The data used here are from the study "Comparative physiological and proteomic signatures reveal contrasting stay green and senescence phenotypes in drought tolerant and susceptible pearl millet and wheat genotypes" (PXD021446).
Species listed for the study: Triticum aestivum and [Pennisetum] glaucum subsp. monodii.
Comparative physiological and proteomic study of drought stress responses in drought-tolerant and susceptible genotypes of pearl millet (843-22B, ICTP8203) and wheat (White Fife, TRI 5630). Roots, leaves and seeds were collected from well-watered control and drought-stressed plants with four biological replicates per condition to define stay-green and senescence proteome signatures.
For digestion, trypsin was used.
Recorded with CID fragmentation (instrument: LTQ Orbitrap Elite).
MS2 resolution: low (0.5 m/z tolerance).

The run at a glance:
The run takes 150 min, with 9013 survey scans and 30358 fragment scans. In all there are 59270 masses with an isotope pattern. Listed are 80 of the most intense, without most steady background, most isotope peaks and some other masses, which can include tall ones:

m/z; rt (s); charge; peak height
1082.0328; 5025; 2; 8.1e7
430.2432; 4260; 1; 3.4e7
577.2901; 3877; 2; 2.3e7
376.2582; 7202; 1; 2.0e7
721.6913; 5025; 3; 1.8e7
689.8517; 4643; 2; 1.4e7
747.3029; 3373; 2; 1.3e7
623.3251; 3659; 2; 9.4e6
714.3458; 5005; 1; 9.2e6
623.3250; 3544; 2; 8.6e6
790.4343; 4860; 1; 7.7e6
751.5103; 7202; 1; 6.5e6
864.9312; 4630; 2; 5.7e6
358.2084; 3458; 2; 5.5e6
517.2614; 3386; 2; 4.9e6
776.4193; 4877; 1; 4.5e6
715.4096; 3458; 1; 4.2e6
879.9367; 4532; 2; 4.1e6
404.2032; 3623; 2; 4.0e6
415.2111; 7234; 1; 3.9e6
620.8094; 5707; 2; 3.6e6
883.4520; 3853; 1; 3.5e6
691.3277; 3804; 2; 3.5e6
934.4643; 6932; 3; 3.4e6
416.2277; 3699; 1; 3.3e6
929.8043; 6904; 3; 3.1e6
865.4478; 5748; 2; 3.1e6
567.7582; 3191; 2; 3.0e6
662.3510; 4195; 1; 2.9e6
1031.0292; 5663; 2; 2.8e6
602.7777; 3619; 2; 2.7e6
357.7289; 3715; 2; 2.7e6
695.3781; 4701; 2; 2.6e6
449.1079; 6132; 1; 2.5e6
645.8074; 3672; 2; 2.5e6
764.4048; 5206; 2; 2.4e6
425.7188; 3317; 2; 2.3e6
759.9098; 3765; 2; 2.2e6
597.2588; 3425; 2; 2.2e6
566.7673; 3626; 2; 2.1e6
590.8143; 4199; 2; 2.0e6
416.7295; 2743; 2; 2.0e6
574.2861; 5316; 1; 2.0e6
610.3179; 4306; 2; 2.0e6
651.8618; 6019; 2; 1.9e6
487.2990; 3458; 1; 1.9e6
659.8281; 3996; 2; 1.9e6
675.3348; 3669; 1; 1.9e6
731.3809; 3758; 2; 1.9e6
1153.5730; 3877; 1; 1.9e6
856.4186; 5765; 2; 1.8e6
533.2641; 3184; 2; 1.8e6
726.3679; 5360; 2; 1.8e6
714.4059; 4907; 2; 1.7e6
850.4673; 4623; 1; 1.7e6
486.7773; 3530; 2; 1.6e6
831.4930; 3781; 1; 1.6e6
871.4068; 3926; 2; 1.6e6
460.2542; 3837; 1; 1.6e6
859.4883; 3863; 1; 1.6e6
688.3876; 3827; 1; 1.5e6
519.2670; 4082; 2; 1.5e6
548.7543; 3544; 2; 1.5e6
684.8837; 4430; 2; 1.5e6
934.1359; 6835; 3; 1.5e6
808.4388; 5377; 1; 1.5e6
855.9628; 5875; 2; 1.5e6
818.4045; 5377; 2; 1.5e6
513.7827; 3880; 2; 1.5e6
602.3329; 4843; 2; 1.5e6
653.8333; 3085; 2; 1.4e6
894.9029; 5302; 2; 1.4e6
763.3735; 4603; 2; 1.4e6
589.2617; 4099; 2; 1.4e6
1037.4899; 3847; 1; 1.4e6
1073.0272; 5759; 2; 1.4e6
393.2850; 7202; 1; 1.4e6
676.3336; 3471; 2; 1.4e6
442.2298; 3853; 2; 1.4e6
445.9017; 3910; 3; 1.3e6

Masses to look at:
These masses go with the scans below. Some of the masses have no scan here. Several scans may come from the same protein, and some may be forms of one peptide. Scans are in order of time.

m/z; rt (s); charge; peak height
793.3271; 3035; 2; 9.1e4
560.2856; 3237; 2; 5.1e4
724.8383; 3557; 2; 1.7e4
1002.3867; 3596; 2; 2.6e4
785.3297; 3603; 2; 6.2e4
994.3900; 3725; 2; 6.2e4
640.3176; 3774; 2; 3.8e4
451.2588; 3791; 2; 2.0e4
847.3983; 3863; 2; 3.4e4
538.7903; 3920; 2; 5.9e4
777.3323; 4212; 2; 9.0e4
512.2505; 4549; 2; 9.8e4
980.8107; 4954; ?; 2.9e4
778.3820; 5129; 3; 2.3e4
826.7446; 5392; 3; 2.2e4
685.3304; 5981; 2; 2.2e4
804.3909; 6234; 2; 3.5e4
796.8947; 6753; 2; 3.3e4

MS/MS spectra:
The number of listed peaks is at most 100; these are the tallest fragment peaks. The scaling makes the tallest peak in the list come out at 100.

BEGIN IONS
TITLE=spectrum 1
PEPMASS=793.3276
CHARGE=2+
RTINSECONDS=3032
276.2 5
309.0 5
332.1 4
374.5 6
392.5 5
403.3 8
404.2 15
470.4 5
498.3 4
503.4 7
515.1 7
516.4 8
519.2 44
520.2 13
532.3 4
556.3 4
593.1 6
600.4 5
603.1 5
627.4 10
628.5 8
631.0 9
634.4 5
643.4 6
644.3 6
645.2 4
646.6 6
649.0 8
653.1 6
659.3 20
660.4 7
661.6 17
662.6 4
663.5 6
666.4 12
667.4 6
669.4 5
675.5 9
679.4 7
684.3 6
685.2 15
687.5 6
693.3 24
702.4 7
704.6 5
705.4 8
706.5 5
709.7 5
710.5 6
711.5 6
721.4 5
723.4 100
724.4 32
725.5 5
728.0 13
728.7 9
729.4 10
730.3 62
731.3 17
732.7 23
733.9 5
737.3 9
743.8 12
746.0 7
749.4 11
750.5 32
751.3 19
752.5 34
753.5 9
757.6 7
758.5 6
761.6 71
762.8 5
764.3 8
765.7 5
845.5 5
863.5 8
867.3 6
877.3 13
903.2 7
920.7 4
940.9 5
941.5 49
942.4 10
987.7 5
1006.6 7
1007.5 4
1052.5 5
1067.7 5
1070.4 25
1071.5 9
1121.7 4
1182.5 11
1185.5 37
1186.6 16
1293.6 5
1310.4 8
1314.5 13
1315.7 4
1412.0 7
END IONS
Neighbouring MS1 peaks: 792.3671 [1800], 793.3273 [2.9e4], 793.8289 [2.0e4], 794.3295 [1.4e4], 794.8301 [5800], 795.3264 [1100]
Assigned peaks: 276.2 [y2] | 404.2 [y3] | 498.3 [b5-H2O] | 516.4 [b5] | 519.2 [y4] | 520.2 [y4 isotope] | 627.4 [b6-H2O] | 666.4 [y5] | 667.4 [y5 isotope] | 693.3 [y12^2+] | 705.4 [y6-H2O] | 723.4 [y6] | 724.4 [y6 isotope] | 728.0 [y13-H2O^2+] | 764.3 [a7] | 863.5 [b8] | 941.5 [y8] | 942.4 [y8 isotope] | 1052.5 [y9-H2O] | 1070.4 [y9] | 1071.5 [y9 isotope] | 1182.5 [b11] | 1185.5 [y10] | 1186.6 [y10 isotope] | 1310.4 [b12] | 1314.5 [y11]
Top candidate: ISAEDEM[Oxidation]AGM[Oxidation]DQTR (prob. 0.99)
Protein: Ammonium transporter (CFC21_088430, A0A9R1LBN2, Triticum aestivum)

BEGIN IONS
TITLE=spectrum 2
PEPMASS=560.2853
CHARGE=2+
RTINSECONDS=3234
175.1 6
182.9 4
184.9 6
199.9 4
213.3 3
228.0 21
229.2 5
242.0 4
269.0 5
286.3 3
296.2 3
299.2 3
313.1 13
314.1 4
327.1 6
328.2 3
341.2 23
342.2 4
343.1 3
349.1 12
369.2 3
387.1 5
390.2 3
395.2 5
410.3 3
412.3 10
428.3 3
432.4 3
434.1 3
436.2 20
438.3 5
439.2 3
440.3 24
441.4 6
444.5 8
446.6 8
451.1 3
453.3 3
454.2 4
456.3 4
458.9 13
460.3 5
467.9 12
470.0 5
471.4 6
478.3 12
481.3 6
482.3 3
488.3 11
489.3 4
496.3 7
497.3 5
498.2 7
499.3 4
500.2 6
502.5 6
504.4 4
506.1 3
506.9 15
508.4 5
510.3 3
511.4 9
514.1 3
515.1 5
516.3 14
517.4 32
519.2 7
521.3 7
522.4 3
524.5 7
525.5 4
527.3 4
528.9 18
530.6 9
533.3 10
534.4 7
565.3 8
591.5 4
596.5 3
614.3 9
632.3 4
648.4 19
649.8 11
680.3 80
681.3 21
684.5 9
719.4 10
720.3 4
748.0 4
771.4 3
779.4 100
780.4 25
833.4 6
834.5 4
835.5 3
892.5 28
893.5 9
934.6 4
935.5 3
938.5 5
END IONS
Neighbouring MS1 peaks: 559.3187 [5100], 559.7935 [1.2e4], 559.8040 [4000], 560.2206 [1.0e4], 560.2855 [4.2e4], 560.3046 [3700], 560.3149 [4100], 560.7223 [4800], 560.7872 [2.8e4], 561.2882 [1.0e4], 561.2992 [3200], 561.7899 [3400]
Assigned peaks: 175.1 [y1] | 228.0 [b3] | 313.1 [a4] | 341.2 [b4] | 349.1 [y3] | 412.3 [a5] | 436.2 [y4] | 440.3 [b5] | 441.4 [b5 isotope] | 565.3 [y5] | 680.3 [y6] | 681.3 [y6 isotope] | 771.4 [b8] | 779.4 [y7] | 780.4 [y7 isotope] | 892.5 [y8] | 893.5 [y8 isotope]
Top candidate: AGVIVDESSSR (prob. 0.99)
Protein: cysteine synthase (TRAES_3BF068000010CFD_c1, A0A077RQ49, Triticum aestivum)

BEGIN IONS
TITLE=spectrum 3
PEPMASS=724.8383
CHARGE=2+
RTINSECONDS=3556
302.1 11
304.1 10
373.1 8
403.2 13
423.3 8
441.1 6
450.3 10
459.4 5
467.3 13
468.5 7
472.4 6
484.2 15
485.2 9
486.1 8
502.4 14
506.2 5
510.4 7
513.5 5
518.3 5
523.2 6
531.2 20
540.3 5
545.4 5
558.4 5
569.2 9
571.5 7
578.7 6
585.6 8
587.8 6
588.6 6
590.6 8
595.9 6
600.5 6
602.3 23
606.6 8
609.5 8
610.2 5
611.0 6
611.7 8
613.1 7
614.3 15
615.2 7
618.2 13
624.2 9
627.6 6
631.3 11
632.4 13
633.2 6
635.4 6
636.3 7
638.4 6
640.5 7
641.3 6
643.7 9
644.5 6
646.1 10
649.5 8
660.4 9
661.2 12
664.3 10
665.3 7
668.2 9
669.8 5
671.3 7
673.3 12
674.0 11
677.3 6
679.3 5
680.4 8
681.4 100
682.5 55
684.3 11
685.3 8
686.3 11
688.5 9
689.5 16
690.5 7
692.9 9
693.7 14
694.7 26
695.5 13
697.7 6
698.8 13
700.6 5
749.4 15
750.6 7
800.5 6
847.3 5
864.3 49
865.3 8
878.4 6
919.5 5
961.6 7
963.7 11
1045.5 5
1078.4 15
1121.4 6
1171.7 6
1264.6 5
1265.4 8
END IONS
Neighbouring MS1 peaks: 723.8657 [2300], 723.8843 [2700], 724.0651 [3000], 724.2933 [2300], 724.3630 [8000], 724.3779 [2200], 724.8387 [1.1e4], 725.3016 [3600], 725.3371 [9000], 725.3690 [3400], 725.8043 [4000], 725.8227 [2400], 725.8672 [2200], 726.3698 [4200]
Assigned peaks: 304.1 [y2] | 403.2 [y3] | 531.2 [y4] | 602.3 [y5] | 749.4 [y6] | 864.3 [y7] | 865.3 [y7 isotope] | 1078.4 [y9] | 1264.6 [y11]
Top candidate: LAGEDVDM[Oxidation]AQVER (prob. 0.99)
Protein: Receptor-like serine/threonine-protein kinase (CFC21_080801, A0A9R1I336, Triticum aestivum)

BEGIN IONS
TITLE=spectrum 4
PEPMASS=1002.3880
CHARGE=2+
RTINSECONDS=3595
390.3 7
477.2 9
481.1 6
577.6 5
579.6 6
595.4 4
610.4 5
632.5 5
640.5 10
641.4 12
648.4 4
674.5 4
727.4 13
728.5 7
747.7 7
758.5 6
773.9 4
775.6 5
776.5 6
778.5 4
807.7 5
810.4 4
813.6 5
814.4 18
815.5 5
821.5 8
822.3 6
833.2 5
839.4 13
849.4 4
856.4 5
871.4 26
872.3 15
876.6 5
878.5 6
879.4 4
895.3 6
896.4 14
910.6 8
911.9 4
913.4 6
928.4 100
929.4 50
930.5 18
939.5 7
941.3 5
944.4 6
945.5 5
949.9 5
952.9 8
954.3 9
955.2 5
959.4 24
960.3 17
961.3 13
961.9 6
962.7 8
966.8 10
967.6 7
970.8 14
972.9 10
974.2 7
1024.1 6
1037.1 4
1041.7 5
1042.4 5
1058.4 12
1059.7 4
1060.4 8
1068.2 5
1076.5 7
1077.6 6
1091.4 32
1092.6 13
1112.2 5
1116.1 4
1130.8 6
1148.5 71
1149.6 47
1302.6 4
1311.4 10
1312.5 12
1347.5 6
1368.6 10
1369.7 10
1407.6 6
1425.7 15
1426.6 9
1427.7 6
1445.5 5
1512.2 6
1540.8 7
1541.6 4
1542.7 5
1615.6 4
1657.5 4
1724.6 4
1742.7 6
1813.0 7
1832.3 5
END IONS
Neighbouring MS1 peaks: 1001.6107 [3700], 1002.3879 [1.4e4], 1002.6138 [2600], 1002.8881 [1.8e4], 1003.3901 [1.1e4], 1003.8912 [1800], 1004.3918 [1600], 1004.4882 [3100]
Assigned peaks: 390.3 [y4] | 477.2 [y5] | 640.5 [y6] | 727.4 [y7] | 728.5 [y7 isotope] | 814.4 [y8] | 815.5 [y8 isotope] | 839.4 [b8-NH3] | 856.4 [b8] | 871.4 [y9] | 872.3 [y9 isotope] | 895.3 [b9-H2O] | 896.4 [b9-NH3] | 913.4 [b9] | 928.4 [y10] | 929.4 [y10 isotope] | 1058.4 [b10-H2O] | 1076.5 [b10] | 1077.6 [b10 isotope] | 1091.4 [y11] | 1092.6 [y11 isotope] | 1148.5 [y12] | 1149.6 [y12 isotope] | 1311.4 [y13] | 1347.5 [b14-NH3] | 1368.6 [y14] | 1369.7 [y14 isotope] | 1407.6 [y15-H2O] | 1425.7 [y15] | 1426.6 [y15 isotope] | 1724.6 [y18-H2O] | 1742.7 [y18]
Top candidate: M[Oxidation]NSDDGGYGYGGSSYSSGAR (prob. 0.99)
Protein: Glycine-rich RNA-binding protein (LOC123044878, A0A3B6C520, Triticum aestivum)

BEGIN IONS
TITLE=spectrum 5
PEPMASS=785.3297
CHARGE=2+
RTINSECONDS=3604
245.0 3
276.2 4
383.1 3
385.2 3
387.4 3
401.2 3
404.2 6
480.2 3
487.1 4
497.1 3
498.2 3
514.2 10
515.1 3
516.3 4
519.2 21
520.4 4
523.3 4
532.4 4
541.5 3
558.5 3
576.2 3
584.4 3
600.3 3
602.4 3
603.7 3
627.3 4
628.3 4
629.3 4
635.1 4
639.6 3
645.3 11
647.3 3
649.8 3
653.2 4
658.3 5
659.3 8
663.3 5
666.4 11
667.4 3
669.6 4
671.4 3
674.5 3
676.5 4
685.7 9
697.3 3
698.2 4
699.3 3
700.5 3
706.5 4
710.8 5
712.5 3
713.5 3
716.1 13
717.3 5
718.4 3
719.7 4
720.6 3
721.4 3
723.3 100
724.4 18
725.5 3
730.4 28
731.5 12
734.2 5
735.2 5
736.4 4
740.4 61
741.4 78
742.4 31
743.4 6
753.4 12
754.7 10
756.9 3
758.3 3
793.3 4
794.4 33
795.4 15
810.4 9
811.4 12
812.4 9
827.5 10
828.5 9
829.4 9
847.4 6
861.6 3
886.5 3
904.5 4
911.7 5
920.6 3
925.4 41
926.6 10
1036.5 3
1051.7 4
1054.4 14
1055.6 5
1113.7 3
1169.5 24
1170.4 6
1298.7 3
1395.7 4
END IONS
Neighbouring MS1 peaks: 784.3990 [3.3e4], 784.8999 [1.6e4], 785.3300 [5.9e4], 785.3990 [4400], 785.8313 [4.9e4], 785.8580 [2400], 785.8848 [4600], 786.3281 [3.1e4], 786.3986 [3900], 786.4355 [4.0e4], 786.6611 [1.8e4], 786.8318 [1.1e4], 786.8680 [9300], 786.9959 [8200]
Against scan 1, the neutral mass is about 16.00 Da lighter. Shared peaks include that scan's b5, y2, y3, y4, y5 and y6. Shifted by that mass, divided by the ion's charge: scan 1's b8 to 847.4, y8 to 925.4, y9 to 1054.4, y10 to 1169.5, y12^2+ to 685.7.
Assigned peaks: 276.2 [y2] | 383.1 [b4-H2O] | 401.2 [b4] | 404.2 [y3] | 498.2 [b5-H2O] | 516.3 [b5] | 519.2 [y4] | 520.4 [y4 isotope] | 627.3 [b6-H2O] | 645.3 [b6] | 666.4 [y5] | 667.4 [y5 isotope] | 685.7 [y12^2+] | 723.3 [y6] | 724.4 [y6 isotope] | 758.3 [b7-H2O] | 794.4 [y7] | 795.4 [y7 isotope] | 829.4 [b8-H2O] | 847.4 [b8] | 886.5 [b9-H2O] | 904.5 [b9] | 925.4 [y8] | 926.6 [y8 isotope] | 1036.5 [y9-H2O] | 1054.4 [y9] | 1169.5 [y10] | 1170.4 [y10 isotope]
Top candidate: ISAEDEMAGM[Oxidation]DQTR (prob. 0.99)
Protein: Ammonium transporter (CFC21_088430, A0A9R1LBN2, Triticum aestivum)

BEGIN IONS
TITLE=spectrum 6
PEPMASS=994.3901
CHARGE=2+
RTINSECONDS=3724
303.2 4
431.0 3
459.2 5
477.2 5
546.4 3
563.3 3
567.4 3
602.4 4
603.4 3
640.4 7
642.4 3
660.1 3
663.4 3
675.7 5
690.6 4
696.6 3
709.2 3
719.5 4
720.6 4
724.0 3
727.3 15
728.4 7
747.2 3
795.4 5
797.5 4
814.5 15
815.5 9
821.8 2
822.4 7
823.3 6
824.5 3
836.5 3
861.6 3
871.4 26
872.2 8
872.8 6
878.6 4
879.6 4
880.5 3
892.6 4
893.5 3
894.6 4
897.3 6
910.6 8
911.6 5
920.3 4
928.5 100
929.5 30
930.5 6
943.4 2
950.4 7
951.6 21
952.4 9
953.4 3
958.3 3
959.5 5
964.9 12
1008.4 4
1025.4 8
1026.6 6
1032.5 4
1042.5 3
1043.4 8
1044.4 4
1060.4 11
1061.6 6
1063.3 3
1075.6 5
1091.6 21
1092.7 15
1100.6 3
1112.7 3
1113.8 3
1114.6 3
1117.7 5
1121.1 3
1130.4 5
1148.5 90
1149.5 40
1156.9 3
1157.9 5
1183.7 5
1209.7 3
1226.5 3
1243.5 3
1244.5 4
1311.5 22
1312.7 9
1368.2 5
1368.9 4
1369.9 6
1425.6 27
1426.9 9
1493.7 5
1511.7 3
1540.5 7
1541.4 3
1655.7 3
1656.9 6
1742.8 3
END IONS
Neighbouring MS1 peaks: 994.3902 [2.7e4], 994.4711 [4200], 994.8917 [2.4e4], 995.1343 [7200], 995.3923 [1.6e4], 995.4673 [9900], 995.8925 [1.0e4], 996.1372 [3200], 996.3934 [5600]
Relative to scan 4, the neutral mass is about 16.00 Da lighter. The peaks in common include that scan's y7, y8, y9, y10, y11, y12, y13 and y15. Moved by the same mass: that scan's b9 to 897.3, b10 to 1060.4.
Assigned peaks: 303.2 [y3] | 459.2 [y5-H2O] | 477.2 [y5] | 563.3 [b5] | 640.4 [y6] | 660.1 [b7-NH3] | 727.3 [y7] | 728.4 [y7 isotope] | 814.5 [y8] | 815.5 [y8 isotope] | 822.4 [b8-H2O] | 871.4 [y9] | 897.3 [b9] | 928.5 [y10] | 929.5 [y10 isotope] | 1042.5 [b10-H2O] | 1043.4 [b10-NH3] | 1044.4 [b10-NH3 isotope] | 1060.4 [b10] | 1091.6 [y11] | 1092.7 [y11 isotope] | 1130.4 [y12-H2O] | 1148.5 [y12] | 1149.5 [y12 isotope] | 1243.5 [b13-H2O] | 1244.5 [b13-NH3] | 1311.5 [y13] | 1312.7 [y13 isotope] | 1425.6 [y15] | 1511.7 [b15] | 1540.5 [y16] | 1541.4 [y16 isotope] | 1655.7 [y17]
Top candidate: MNSDDGGYGYGGSSYSSGAR (prob. 0.99)
Protein: Glycine-rich RNA-binding protein (LOC123044878, A0A3B6C520, Triticum aestivum)

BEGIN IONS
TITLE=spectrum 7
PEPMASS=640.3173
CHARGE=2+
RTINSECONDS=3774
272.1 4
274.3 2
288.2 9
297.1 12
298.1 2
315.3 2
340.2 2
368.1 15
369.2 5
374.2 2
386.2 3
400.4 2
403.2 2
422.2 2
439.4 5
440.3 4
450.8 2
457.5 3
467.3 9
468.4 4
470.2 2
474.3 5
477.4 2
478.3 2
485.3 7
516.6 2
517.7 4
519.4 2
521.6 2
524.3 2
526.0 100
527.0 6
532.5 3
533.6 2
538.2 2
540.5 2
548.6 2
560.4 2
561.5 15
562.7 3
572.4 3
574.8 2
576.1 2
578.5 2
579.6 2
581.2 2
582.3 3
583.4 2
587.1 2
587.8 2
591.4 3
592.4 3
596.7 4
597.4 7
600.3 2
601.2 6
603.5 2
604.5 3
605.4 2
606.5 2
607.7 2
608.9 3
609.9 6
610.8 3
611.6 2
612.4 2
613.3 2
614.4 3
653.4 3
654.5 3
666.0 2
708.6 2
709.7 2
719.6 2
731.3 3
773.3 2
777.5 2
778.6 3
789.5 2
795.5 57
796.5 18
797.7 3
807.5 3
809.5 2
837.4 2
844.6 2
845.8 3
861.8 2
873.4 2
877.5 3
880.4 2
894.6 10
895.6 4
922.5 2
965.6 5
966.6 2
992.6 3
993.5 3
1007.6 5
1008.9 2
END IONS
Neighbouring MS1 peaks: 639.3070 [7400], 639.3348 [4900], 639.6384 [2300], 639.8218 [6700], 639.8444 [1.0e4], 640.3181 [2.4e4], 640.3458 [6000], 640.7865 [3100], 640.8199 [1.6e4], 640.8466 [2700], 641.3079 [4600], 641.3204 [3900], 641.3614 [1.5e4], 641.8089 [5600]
Assigned peaks: 288.2 [y2] | 297.1 [b3-H2O] | 315.3 [b3] | 368.1 [b4-H2O] | 467.3 [b5-H2O] | 485.3 [b5] | 561.5 [y5] | 614.4 [y6-H2O] | 795.5 [y7] | 796.5 [y7 isotope] | 894.6 [y8] | 895.6 [y8 isotope] | 965.6 [y9] | 966.6 [y9 isotope] | 992.6 [b10]
Top candidate: EGQAVYASADLR (prob. 0.99)
Protein: Reticulon-like protein (LOC123091921, A0A3B6IRV3, Triticum aestivum)

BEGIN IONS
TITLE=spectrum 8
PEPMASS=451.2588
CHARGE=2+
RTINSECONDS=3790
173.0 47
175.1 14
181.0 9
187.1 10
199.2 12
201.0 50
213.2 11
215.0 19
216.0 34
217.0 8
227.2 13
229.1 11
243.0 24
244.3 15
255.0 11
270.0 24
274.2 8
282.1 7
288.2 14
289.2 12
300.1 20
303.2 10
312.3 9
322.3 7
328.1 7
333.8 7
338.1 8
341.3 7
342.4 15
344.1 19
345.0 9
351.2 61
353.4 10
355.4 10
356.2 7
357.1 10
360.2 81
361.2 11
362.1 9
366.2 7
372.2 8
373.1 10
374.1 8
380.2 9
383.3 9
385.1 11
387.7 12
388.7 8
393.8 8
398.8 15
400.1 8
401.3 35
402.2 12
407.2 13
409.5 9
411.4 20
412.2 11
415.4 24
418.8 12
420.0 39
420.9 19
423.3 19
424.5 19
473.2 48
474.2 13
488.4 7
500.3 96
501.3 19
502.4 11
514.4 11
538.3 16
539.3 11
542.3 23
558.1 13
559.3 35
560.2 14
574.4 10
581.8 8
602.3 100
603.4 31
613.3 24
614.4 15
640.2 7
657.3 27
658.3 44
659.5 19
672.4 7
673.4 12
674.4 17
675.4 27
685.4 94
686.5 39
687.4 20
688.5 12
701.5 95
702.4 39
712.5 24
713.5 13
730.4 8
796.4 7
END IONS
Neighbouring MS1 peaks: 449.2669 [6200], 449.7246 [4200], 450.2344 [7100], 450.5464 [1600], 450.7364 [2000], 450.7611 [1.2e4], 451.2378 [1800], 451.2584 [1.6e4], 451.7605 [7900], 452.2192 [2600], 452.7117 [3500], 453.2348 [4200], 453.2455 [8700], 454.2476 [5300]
Assigned peaks: 173.0 [a2] | 175.1 [y1] | 201.0 [b2] | 282.1 [b3-H2O] | 289.2 [y2] | 300.1 [b3] | 351.2 [y6^2+] | 402.2 [y3] | 473.2 [y4] | 474.2 [y4 isotope] | 500.3 [b5] | 501.3 [b5 isotope] | 602.3 [y5] | 603.4 [y5 isotope] | 613.3 [b6] | 701.5 [y6] | 702.4 [y6 isotope]
Top candidate: VTVEAINR (prob. 0.70); SLVELGQR (prob. 0.25)
Another sequence also explains some of the peaks.
Protein: Uncharacterized protein (LOC123087061, A0A3B6I0H8, Triticum aestivum), if the peptide is right

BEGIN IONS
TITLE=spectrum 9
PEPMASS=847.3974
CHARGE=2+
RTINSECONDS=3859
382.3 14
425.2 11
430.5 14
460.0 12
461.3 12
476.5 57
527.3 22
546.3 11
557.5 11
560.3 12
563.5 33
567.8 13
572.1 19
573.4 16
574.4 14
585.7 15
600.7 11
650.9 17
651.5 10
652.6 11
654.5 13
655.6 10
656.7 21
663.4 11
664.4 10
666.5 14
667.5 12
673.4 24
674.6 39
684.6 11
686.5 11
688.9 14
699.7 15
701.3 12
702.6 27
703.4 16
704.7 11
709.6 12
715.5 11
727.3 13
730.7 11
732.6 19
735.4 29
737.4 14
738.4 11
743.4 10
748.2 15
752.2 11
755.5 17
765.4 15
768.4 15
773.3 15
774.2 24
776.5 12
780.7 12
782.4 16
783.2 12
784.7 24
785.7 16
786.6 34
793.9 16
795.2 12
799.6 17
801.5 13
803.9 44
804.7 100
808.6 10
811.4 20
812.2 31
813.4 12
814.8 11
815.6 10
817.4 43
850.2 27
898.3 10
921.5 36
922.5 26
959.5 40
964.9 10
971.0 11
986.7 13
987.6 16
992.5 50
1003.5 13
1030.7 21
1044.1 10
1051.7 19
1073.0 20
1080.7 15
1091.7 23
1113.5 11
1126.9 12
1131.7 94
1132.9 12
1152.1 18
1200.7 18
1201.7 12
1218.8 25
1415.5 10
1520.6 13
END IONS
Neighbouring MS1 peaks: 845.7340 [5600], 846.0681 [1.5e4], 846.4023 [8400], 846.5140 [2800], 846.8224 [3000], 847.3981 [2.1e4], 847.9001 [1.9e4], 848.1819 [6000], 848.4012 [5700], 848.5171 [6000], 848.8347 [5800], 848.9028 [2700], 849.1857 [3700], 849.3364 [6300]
Assigned peaks: 476.5 [y5] | 563.5 [y6] | 684.6 [b7-H2O] | 702.6 [b7] | 735.4 [y8] | 755.5 [b8-H2O] | 921.5 [y10] | 922.5 [y10 isotope] | 959.5 [b10] | 992.5 [y11] | 1030.7 [b11] | 1091.7 [y12] | 1131.7 [b12] | 1200.7 [b13-H2O] | 1201.7 [b13-H2O isotope] | 1218.8 [b13]
Top candidate: SAQTSQVAADATSPSSSV (prob. 0.90)
Protein: Ammonium transporter (CFC21_088430, A0A9R1LBN2, Triticum aestivum)

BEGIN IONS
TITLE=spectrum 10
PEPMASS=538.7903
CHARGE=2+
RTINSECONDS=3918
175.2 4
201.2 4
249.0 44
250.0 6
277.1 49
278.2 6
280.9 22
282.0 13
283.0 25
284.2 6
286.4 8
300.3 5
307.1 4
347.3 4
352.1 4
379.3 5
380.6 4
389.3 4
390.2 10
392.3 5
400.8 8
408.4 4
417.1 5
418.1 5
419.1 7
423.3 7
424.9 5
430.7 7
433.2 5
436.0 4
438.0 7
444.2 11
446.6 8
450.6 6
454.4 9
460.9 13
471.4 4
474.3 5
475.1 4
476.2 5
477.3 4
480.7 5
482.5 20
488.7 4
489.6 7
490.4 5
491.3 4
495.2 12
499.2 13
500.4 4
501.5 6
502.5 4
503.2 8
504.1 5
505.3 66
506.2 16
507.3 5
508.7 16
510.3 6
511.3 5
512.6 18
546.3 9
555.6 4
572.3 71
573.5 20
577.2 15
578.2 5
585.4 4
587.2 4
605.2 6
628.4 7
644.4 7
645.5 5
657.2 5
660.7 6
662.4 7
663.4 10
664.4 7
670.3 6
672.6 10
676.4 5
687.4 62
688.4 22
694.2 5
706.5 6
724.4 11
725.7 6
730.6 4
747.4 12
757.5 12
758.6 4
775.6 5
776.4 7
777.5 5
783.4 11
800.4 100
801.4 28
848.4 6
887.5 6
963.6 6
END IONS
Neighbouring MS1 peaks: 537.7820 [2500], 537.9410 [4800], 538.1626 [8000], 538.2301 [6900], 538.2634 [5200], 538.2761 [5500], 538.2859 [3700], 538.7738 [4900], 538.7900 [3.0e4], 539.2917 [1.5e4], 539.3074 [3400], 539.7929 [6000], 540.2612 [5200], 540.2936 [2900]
Assigned peaks: no ion series assigned
Top candidate: no peptide assigned

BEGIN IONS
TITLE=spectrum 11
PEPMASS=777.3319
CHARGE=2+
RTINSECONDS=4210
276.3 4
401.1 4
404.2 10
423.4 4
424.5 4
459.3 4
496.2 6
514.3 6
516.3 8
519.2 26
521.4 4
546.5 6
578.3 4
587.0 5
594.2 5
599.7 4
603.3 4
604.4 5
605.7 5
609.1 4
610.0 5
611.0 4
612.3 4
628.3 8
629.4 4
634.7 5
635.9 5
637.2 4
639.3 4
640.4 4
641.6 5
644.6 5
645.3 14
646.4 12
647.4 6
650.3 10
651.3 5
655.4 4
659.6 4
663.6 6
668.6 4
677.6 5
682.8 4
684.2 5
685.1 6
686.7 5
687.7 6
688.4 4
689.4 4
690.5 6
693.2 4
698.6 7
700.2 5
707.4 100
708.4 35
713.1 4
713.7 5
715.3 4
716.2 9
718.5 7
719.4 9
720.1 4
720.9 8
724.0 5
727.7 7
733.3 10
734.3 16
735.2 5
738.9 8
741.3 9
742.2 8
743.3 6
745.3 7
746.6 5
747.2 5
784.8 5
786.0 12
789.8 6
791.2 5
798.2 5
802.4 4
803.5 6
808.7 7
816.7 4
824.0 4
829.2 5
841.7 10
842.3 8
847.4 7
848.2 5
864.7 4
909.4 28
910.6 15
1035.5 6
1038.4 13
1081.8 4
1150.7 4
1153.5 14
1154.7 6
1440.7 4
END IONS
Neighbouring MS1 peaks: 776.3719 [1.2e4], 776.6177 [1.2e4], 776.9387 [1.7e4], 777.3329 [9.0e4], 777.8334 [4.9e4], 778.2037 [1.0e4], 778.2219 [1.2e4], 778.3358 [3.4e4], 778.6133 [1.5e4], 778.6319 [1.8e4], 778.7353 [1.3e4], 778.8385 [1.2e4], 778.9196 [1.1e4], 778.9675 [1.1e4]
Relative to scan 5, the neutral mass is about 16.00 Da lighter. Recurring here: scan 5's b4, b5, b6, b8, y2, y3 and y4. Shifted by that mass: scan 5's y5 to 650.3, y6 to 707.4, y8 to 909.4, y9 to 1038.4, y10 to 1153.5.
Assigned peaks: 276.3 [y2] | 401.1 [b4] | 404.2 [y3] | 516.3 [b5] | 519.2 [y4] | 645.3 [b6] | 650.3 [y5] | 651.3 [y5 isotope] | 689.4 [y6-H2O] | 707.4 [y6] | 708.4 [y6 isotope] | 847.4 [b8] | 909.4 [y8] | 910.6 [y8 isotope] | 1035.5 [b10] | 1038.4 [y9] | 1153.5 [y10]
Top candidate: ISAEDEMAGMDQTR (prob. 0.99)
Protein: Ammonium transporter (CFC21_088430, A0A9R1LBN2, Triticum aestivum)

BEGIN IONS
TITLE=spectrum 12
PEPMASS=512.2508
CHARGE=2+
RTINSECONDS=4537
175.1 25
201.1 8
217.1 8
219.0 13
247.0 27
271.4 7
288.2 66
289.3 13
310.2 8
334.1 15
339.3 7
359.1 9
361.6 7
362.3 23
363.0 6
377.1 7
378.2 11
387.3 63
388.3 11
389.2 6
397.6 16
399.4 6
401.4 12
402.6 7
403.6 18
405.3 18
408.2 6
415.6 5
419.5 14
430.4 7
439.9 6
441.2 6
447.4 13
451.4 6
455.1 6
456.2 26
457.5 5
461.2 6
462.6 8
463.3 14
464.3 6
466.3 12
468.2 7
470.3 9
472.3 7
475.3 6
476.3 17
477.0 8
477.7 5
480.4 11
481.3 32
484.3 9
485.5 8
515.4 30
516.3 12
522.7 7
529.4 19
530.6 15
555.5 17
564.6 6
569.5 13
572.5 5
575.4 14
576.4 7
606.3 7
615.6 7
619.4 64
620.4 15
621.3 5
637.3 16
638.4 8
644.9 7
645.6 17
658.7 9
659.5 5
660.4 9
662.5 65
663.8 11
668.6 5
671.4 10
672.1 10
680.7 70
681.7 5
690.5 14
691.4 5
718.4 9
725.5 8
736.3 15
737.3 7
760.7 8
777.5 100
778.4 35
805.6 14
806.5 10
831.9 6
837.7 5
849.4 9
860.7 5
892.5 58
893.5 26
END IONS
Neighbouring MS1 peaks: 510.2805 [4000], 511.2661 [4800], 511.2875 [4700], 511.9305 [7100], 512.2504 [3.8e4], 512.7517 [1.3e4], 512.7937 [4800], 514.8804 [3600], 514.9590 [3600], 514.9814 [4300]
Assigned peaks: 175.1 [y1] | 247.0 [b2] | 288.2 [y2] | 334.1 [a3] | 387.3 [y3] | 388.3 [y3 isotope] | 515.4 [y4] | 516.3 [y4 isotope] | 637.3 [b5] | 638.4 [b5 isotope] | 662.5 [y5] | 718.4 [b6-H2O] | 736.3 [b6] | 737.3 [b6 isotope] | 777.5 [y6] | 778.4 [y6 isotope] | 849.4 [b7] | 892.5 [y7] | 893.5 [y7 isotope]
Top candidate: MDDFQVLR (prob. 0.99)
Protein: t-SNARE coiled-coil homology domain-containing protein (CFC21_105133, A0A9R1MBB9, Triticum aestivum)

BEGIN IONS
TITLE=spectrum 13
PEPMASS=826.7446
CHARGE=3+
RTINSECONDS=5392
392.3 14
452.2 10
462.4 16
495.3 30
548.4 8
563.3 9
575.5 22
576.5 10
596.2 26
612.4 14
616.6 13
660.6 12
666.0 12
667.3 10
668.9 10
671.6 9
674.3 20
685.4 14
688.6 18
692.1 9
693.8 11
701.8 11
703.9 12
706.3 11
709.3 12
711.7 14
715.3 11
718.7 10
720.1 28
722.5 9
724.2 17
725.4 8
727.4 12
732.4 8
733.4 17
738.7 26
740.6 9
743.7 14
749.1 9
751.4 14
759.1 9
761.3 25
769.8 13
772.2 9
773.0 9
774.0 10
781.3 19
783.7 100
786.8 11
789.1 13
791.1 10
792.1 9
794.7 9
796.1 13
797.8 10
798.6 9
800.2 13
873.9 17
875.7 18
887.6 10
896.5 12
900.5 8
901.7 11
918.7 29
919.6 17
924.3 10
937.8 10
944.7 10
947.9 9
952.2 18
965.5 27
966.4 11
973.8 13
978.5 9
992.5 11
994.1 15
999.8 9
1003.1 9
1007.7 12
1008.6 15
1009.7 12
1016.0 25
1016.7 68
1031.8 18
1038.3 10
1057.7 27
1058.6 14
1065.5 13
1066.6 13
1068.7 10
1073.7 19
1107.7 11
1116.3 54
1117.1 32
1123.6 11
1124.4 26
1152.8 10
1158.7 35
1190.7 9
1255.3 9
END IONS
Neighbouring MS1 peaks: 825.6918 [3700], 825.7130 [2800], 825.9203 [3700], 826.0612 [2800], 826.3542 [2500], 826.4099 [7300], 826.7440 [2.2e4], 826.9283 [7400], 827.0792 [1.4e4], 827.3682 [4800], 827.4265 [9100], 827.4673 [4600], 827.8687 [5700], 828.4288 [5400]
Assigned peaks: 462.4 [y4] | 548.4 [b5] | 575.5 [y5] | 576.5 [y5 isotope] | 671.6 [y6-NH3] | 688.6 [y6] | 724.2 [b13^2+] | 875.7 [b8] | 901.7 [y8-NH3] | 918.7 [y8] | 919.6 [y8 isotope] | 952.2 [b17^2+] | 1031.8 [y9] | 1116.3 [y20^2+]
Top candidate: VFTVTGNRPDEETIDDLIETGR at M+1 (prob. 0.99)
Protein: t-SNARE coiled-coil homology domain-containing protein (CFC21_105133, A0A9R1MBB9, Triticum aestivum)

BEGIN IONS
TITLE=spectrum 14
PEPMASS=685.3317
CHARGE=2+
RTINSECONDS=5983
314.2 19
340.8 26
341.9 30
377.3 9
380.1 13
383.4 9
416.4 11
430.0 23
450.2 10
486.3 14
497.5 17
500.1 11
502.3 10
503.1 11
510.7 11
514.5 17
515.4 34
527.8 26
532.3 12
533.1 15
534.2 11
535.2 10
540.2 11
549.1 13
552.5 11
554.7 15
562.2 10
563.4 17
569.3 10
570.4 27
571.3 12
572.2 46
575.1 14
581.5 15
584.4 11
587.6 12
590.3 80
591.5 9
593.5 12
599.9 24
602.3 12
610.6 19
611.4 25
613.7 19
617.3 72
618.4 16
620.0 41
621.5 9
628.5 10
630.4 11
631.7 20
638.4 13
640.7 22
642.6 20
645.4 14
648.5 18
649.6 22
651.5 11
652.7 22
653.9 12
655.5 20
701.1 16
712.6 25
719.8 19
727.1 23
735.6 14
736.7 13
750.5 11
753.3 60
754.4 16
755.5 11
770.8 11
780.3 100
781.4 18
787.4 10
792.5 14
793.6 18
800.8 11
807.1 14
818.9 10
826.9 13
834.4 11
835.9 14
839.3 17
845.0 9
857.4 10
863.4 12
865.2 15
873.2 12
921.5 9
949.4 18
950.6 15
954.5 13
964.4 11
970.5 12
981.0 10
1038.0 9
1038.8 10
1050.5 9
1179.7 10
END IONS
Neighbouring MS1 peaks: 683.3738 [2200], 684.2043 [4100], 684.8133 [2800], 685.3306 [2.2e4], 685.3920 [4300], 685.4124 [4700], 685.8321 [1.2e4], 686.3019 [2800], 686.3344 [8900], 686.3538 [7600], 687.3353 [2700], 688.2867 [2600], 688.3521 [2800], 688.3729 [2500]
Assigned peaks: 314.2 [b3] | 562.2 [a5] | 572.2 [b5-H2O] | 590.3 [b5] | 617.3 [y6] | 618.4 [y6 isotope] | 753.3 [b6] | 754.4 [b6 isotope] | 780.3 [y7] | 781.4 [y7 isotope] | 949.4 [b8] | 1050.5 [b9]
Top candidate: DVVFEYPVTETA (prob. 0.98)
Protein: 40S ribosomal protein S7 (LOC123092417, Q5I7K2, Triticum aestivum)

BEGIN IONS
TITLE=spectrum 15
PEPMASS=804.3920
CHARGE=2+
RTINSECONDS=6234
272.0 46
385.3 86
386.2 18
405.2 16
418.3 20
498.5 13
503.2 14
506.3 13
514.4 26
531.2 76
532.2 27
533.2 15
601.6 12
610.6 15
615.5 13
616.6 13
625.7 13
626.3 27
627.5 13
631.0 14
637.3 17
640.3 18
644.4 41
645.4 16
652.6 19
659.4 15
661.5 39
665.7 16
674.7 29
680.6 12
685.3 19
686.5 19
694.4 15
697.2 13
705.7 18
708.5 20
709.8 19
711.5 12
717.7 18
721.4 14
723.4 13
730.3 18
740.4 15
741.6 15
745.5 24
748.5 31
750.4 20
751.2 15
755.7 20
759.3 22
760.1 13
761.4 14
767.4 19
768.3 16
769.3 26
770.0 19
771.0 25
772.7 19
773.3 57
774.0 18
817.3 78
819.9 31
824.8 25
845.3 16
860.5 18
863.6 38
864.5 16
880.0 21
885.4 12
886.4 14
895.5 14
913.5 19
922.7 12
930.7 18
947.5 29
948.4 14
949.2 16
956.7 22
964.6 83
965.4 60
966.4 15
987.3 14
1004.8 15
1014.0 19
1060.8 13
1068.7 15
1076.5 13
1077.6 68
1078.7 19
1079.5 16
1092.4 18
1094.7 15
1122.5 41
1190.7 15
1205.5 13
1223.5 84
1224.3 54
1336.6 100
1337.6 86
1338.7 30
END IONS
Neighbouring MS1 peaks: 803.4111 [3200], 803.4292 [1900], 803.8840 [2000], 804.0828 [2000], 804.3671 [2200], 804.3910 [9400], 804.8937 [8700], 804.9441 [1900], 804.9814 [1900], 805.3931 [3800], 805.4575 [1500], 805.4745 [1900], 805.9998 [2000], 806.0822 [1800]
Assigned peaks: 272.0 [y2] | 385.3 [y3] | 386.2 [y3 isotope] | 418.3 [b3] | 514.4 [y4] | 531.2 [b4] | 532.2 [b4 isotope] | 626.3 [b5-H2O] | 627.5 [b5-H2O isotope] | 644.4 [b5] | 645.4 [b5 isotope] | 661.5 [y5] | 745.5 [b6] | 748.5 [y6] | 860.5 [b7] | 863.6 [y7] | 864.5 [y7 isotope] | 947.5 [b8] | 948.4 [b8 isotope] | 964.6 [y8] | 965.4 [y8 isotope] | 1076.5 [b9-H2O] | 1077.6 [y9] | 1078.7 [y9 isotope] | 1094.7 [b9] | 1190.7 [y10] | 1205.5 [b10-H2O] | 1223.5 [b10] | 1336.6 [b11] | 1337.6 [b11 isotope]
Top candidate: [Acetyl]-M[Oxidation]NNLLTDSFELPR (prob. 0.99)
Protein: t-SNARE coiled-coil homology domain-containing protein (CFC21_105133, A0A9R1MBB9, Triticum aestivum)

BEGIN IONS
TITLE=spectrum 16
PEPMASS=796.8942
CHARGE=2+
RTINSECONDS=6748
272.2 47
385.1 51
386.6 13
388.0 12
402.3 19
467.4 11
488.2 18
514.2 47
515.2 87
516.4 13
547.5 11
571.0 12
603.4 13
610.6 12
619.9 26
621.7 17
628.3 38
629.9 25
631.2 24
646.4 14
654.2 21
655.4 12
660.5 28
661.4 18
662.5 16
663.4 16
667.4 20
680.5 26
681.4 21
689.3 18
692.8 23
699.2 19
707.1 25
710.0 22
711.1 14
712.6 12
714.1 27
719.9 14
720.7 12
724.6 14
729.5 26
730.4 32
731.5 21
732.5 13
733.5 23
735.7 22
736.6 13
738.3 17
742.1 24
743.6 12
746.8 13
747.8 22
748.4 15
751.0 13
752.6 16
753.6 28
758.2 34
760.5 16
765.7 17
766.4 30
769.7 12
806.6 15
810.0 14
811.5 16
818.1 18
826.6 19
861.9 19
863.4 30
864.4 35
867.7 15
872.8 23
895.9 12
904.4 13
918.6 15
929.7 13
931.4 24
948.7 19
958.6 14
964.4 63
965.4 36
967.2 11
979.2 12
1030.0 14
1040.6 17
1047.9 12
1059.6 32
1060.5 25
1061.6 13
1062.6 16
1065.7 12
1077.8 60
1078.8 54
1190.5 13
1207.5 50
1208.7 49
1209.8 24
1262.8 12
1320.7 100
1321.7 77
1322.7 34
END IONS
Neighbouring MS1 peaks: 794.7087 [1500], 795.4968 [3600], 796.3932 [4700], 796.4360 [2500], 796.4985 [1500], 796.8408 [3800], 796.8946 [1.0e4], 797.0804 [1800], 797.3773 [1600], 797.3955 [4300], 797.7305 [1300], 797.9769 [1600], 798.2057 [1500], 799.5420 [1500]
Compared with scan 15, the neutral mass is about 15.00 Da lighter. The peaks in common include scan 15's y2, y4, y6, y7, y8 and y9. Shifted by that mass: that scan's b6 to 730.4.
Assigned peaks: 272.2 [y2] | 385.1 [y3 or b3-H2O] | 488.2 [a4] | 514.2 [y4] | 730.4 [b6] | 748.4 [y6] | 863.4 [y7] | 964.4 [y8] | 965.4 [y8 isotope] | 1062.6 [b9-NH3] | 1077.8 [y9] | 1190.5 [b10-H2O or y10]
Top candidate: [Carbamyl]-MNNLLTDSFELPR (prob. 0.85); something else (prob. 0.15)
Protein: t-SNARE coiled-coil homology domain-containing protein (CFC21_105133, A0A9R1MBB9, Triticum aestivum)

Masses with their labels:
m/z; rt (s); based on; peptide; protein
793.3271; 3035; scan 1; ISAEDEM[Oxidation]AGM[Oxidation]DQTR; Ammonium transporter (A0A9R1LBN2)
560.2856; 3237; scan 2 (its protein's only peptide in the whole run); AGVIVDESSSR; cysteine synthase (A0A077RQ49) (rests on one peptide)
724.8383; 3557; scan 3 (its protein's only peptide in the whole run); LAGEDVDM[Oxidation]AQVER; Receptor-like serine/threonine-protein kinase (A0A9R1I336) (rests on one peptide)
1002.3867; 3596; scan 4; M[Oxidation]NSDDGGYGYGGSSYSSGAR; Glycine-rich RNA-binding protein (A0A3B6C520)
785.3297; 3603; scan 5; ISAEDEMAGM[Oxidation]DQTR; Ammonium transporter (A0A9R1LBN2)
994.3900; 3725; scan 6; MNSDDGGYGYGGSSYSSGAR; Glycine-rich RNA-binding protein (A0A3B6C520)
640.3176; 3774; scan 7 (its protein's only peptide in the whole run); EGQAVYASADLR; Reticulon-like protein (A0A3B6IRV3) (rests on one peptide)
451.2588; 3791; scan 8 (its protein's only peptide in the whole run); VTVEAINR (uncertain); Uncharacterized protein (A0A3B6I0H8), if the peptide is right (rests on one peptide)
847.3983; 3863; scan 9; SAQTSQVAADATSPSSSV; Ammonium transporter (A0A9R1LBN2)
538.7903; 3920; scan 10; not assigned; -
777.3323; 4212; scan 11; ISAEDEMAGMDQTR; Ammonium transporter (A0A9R1LBN2)
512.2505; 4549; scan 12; MDDFQVLR; t-SNARE coiled-coil homology domain-containing protein (A0A9R1MBB9)
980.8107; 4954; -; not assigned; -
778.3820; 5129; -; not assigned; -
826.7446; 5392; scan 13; VFTVTGNRPDEETIDDLIETGR at M+1; t-SNARE coiled-coil homology domain-containing protein (A0A9R1MBB9)
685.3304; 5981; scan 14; DVVFEYPVTETA; 40S ribosomal protein S7 (Q5I7K2)
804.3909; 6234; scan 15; [Acetyl]-M[Oxidation]NNLLTDSFELPR; t-SNARE coiled-coil homology domain-containing protein (A0A9R1MBB9)
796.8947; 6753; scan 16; [Carbamyl]-MNNLLTDSFELPR; t-SNARE coiled-coil homology domain-containing protein (A0A9R1MBB9)

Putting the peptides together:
- Scans 1, 5, 9 and 11: 2 peptides of Ammonium transporter (CFC21_088430, A0A9R1LBN2, Triticum aestivum). These scans cover residues 441-454 and 486-503 of its 503 residues.
- Scans 12, 13, 15 and 16: 3 peptides of t-SNARE coiled-coil homology domain-containing protein (CFC21_105133, A0A9R1MBB9, Triticum aestivum). These scans cover residues 1-13, 142-149 and 164-185 of its 304 residues.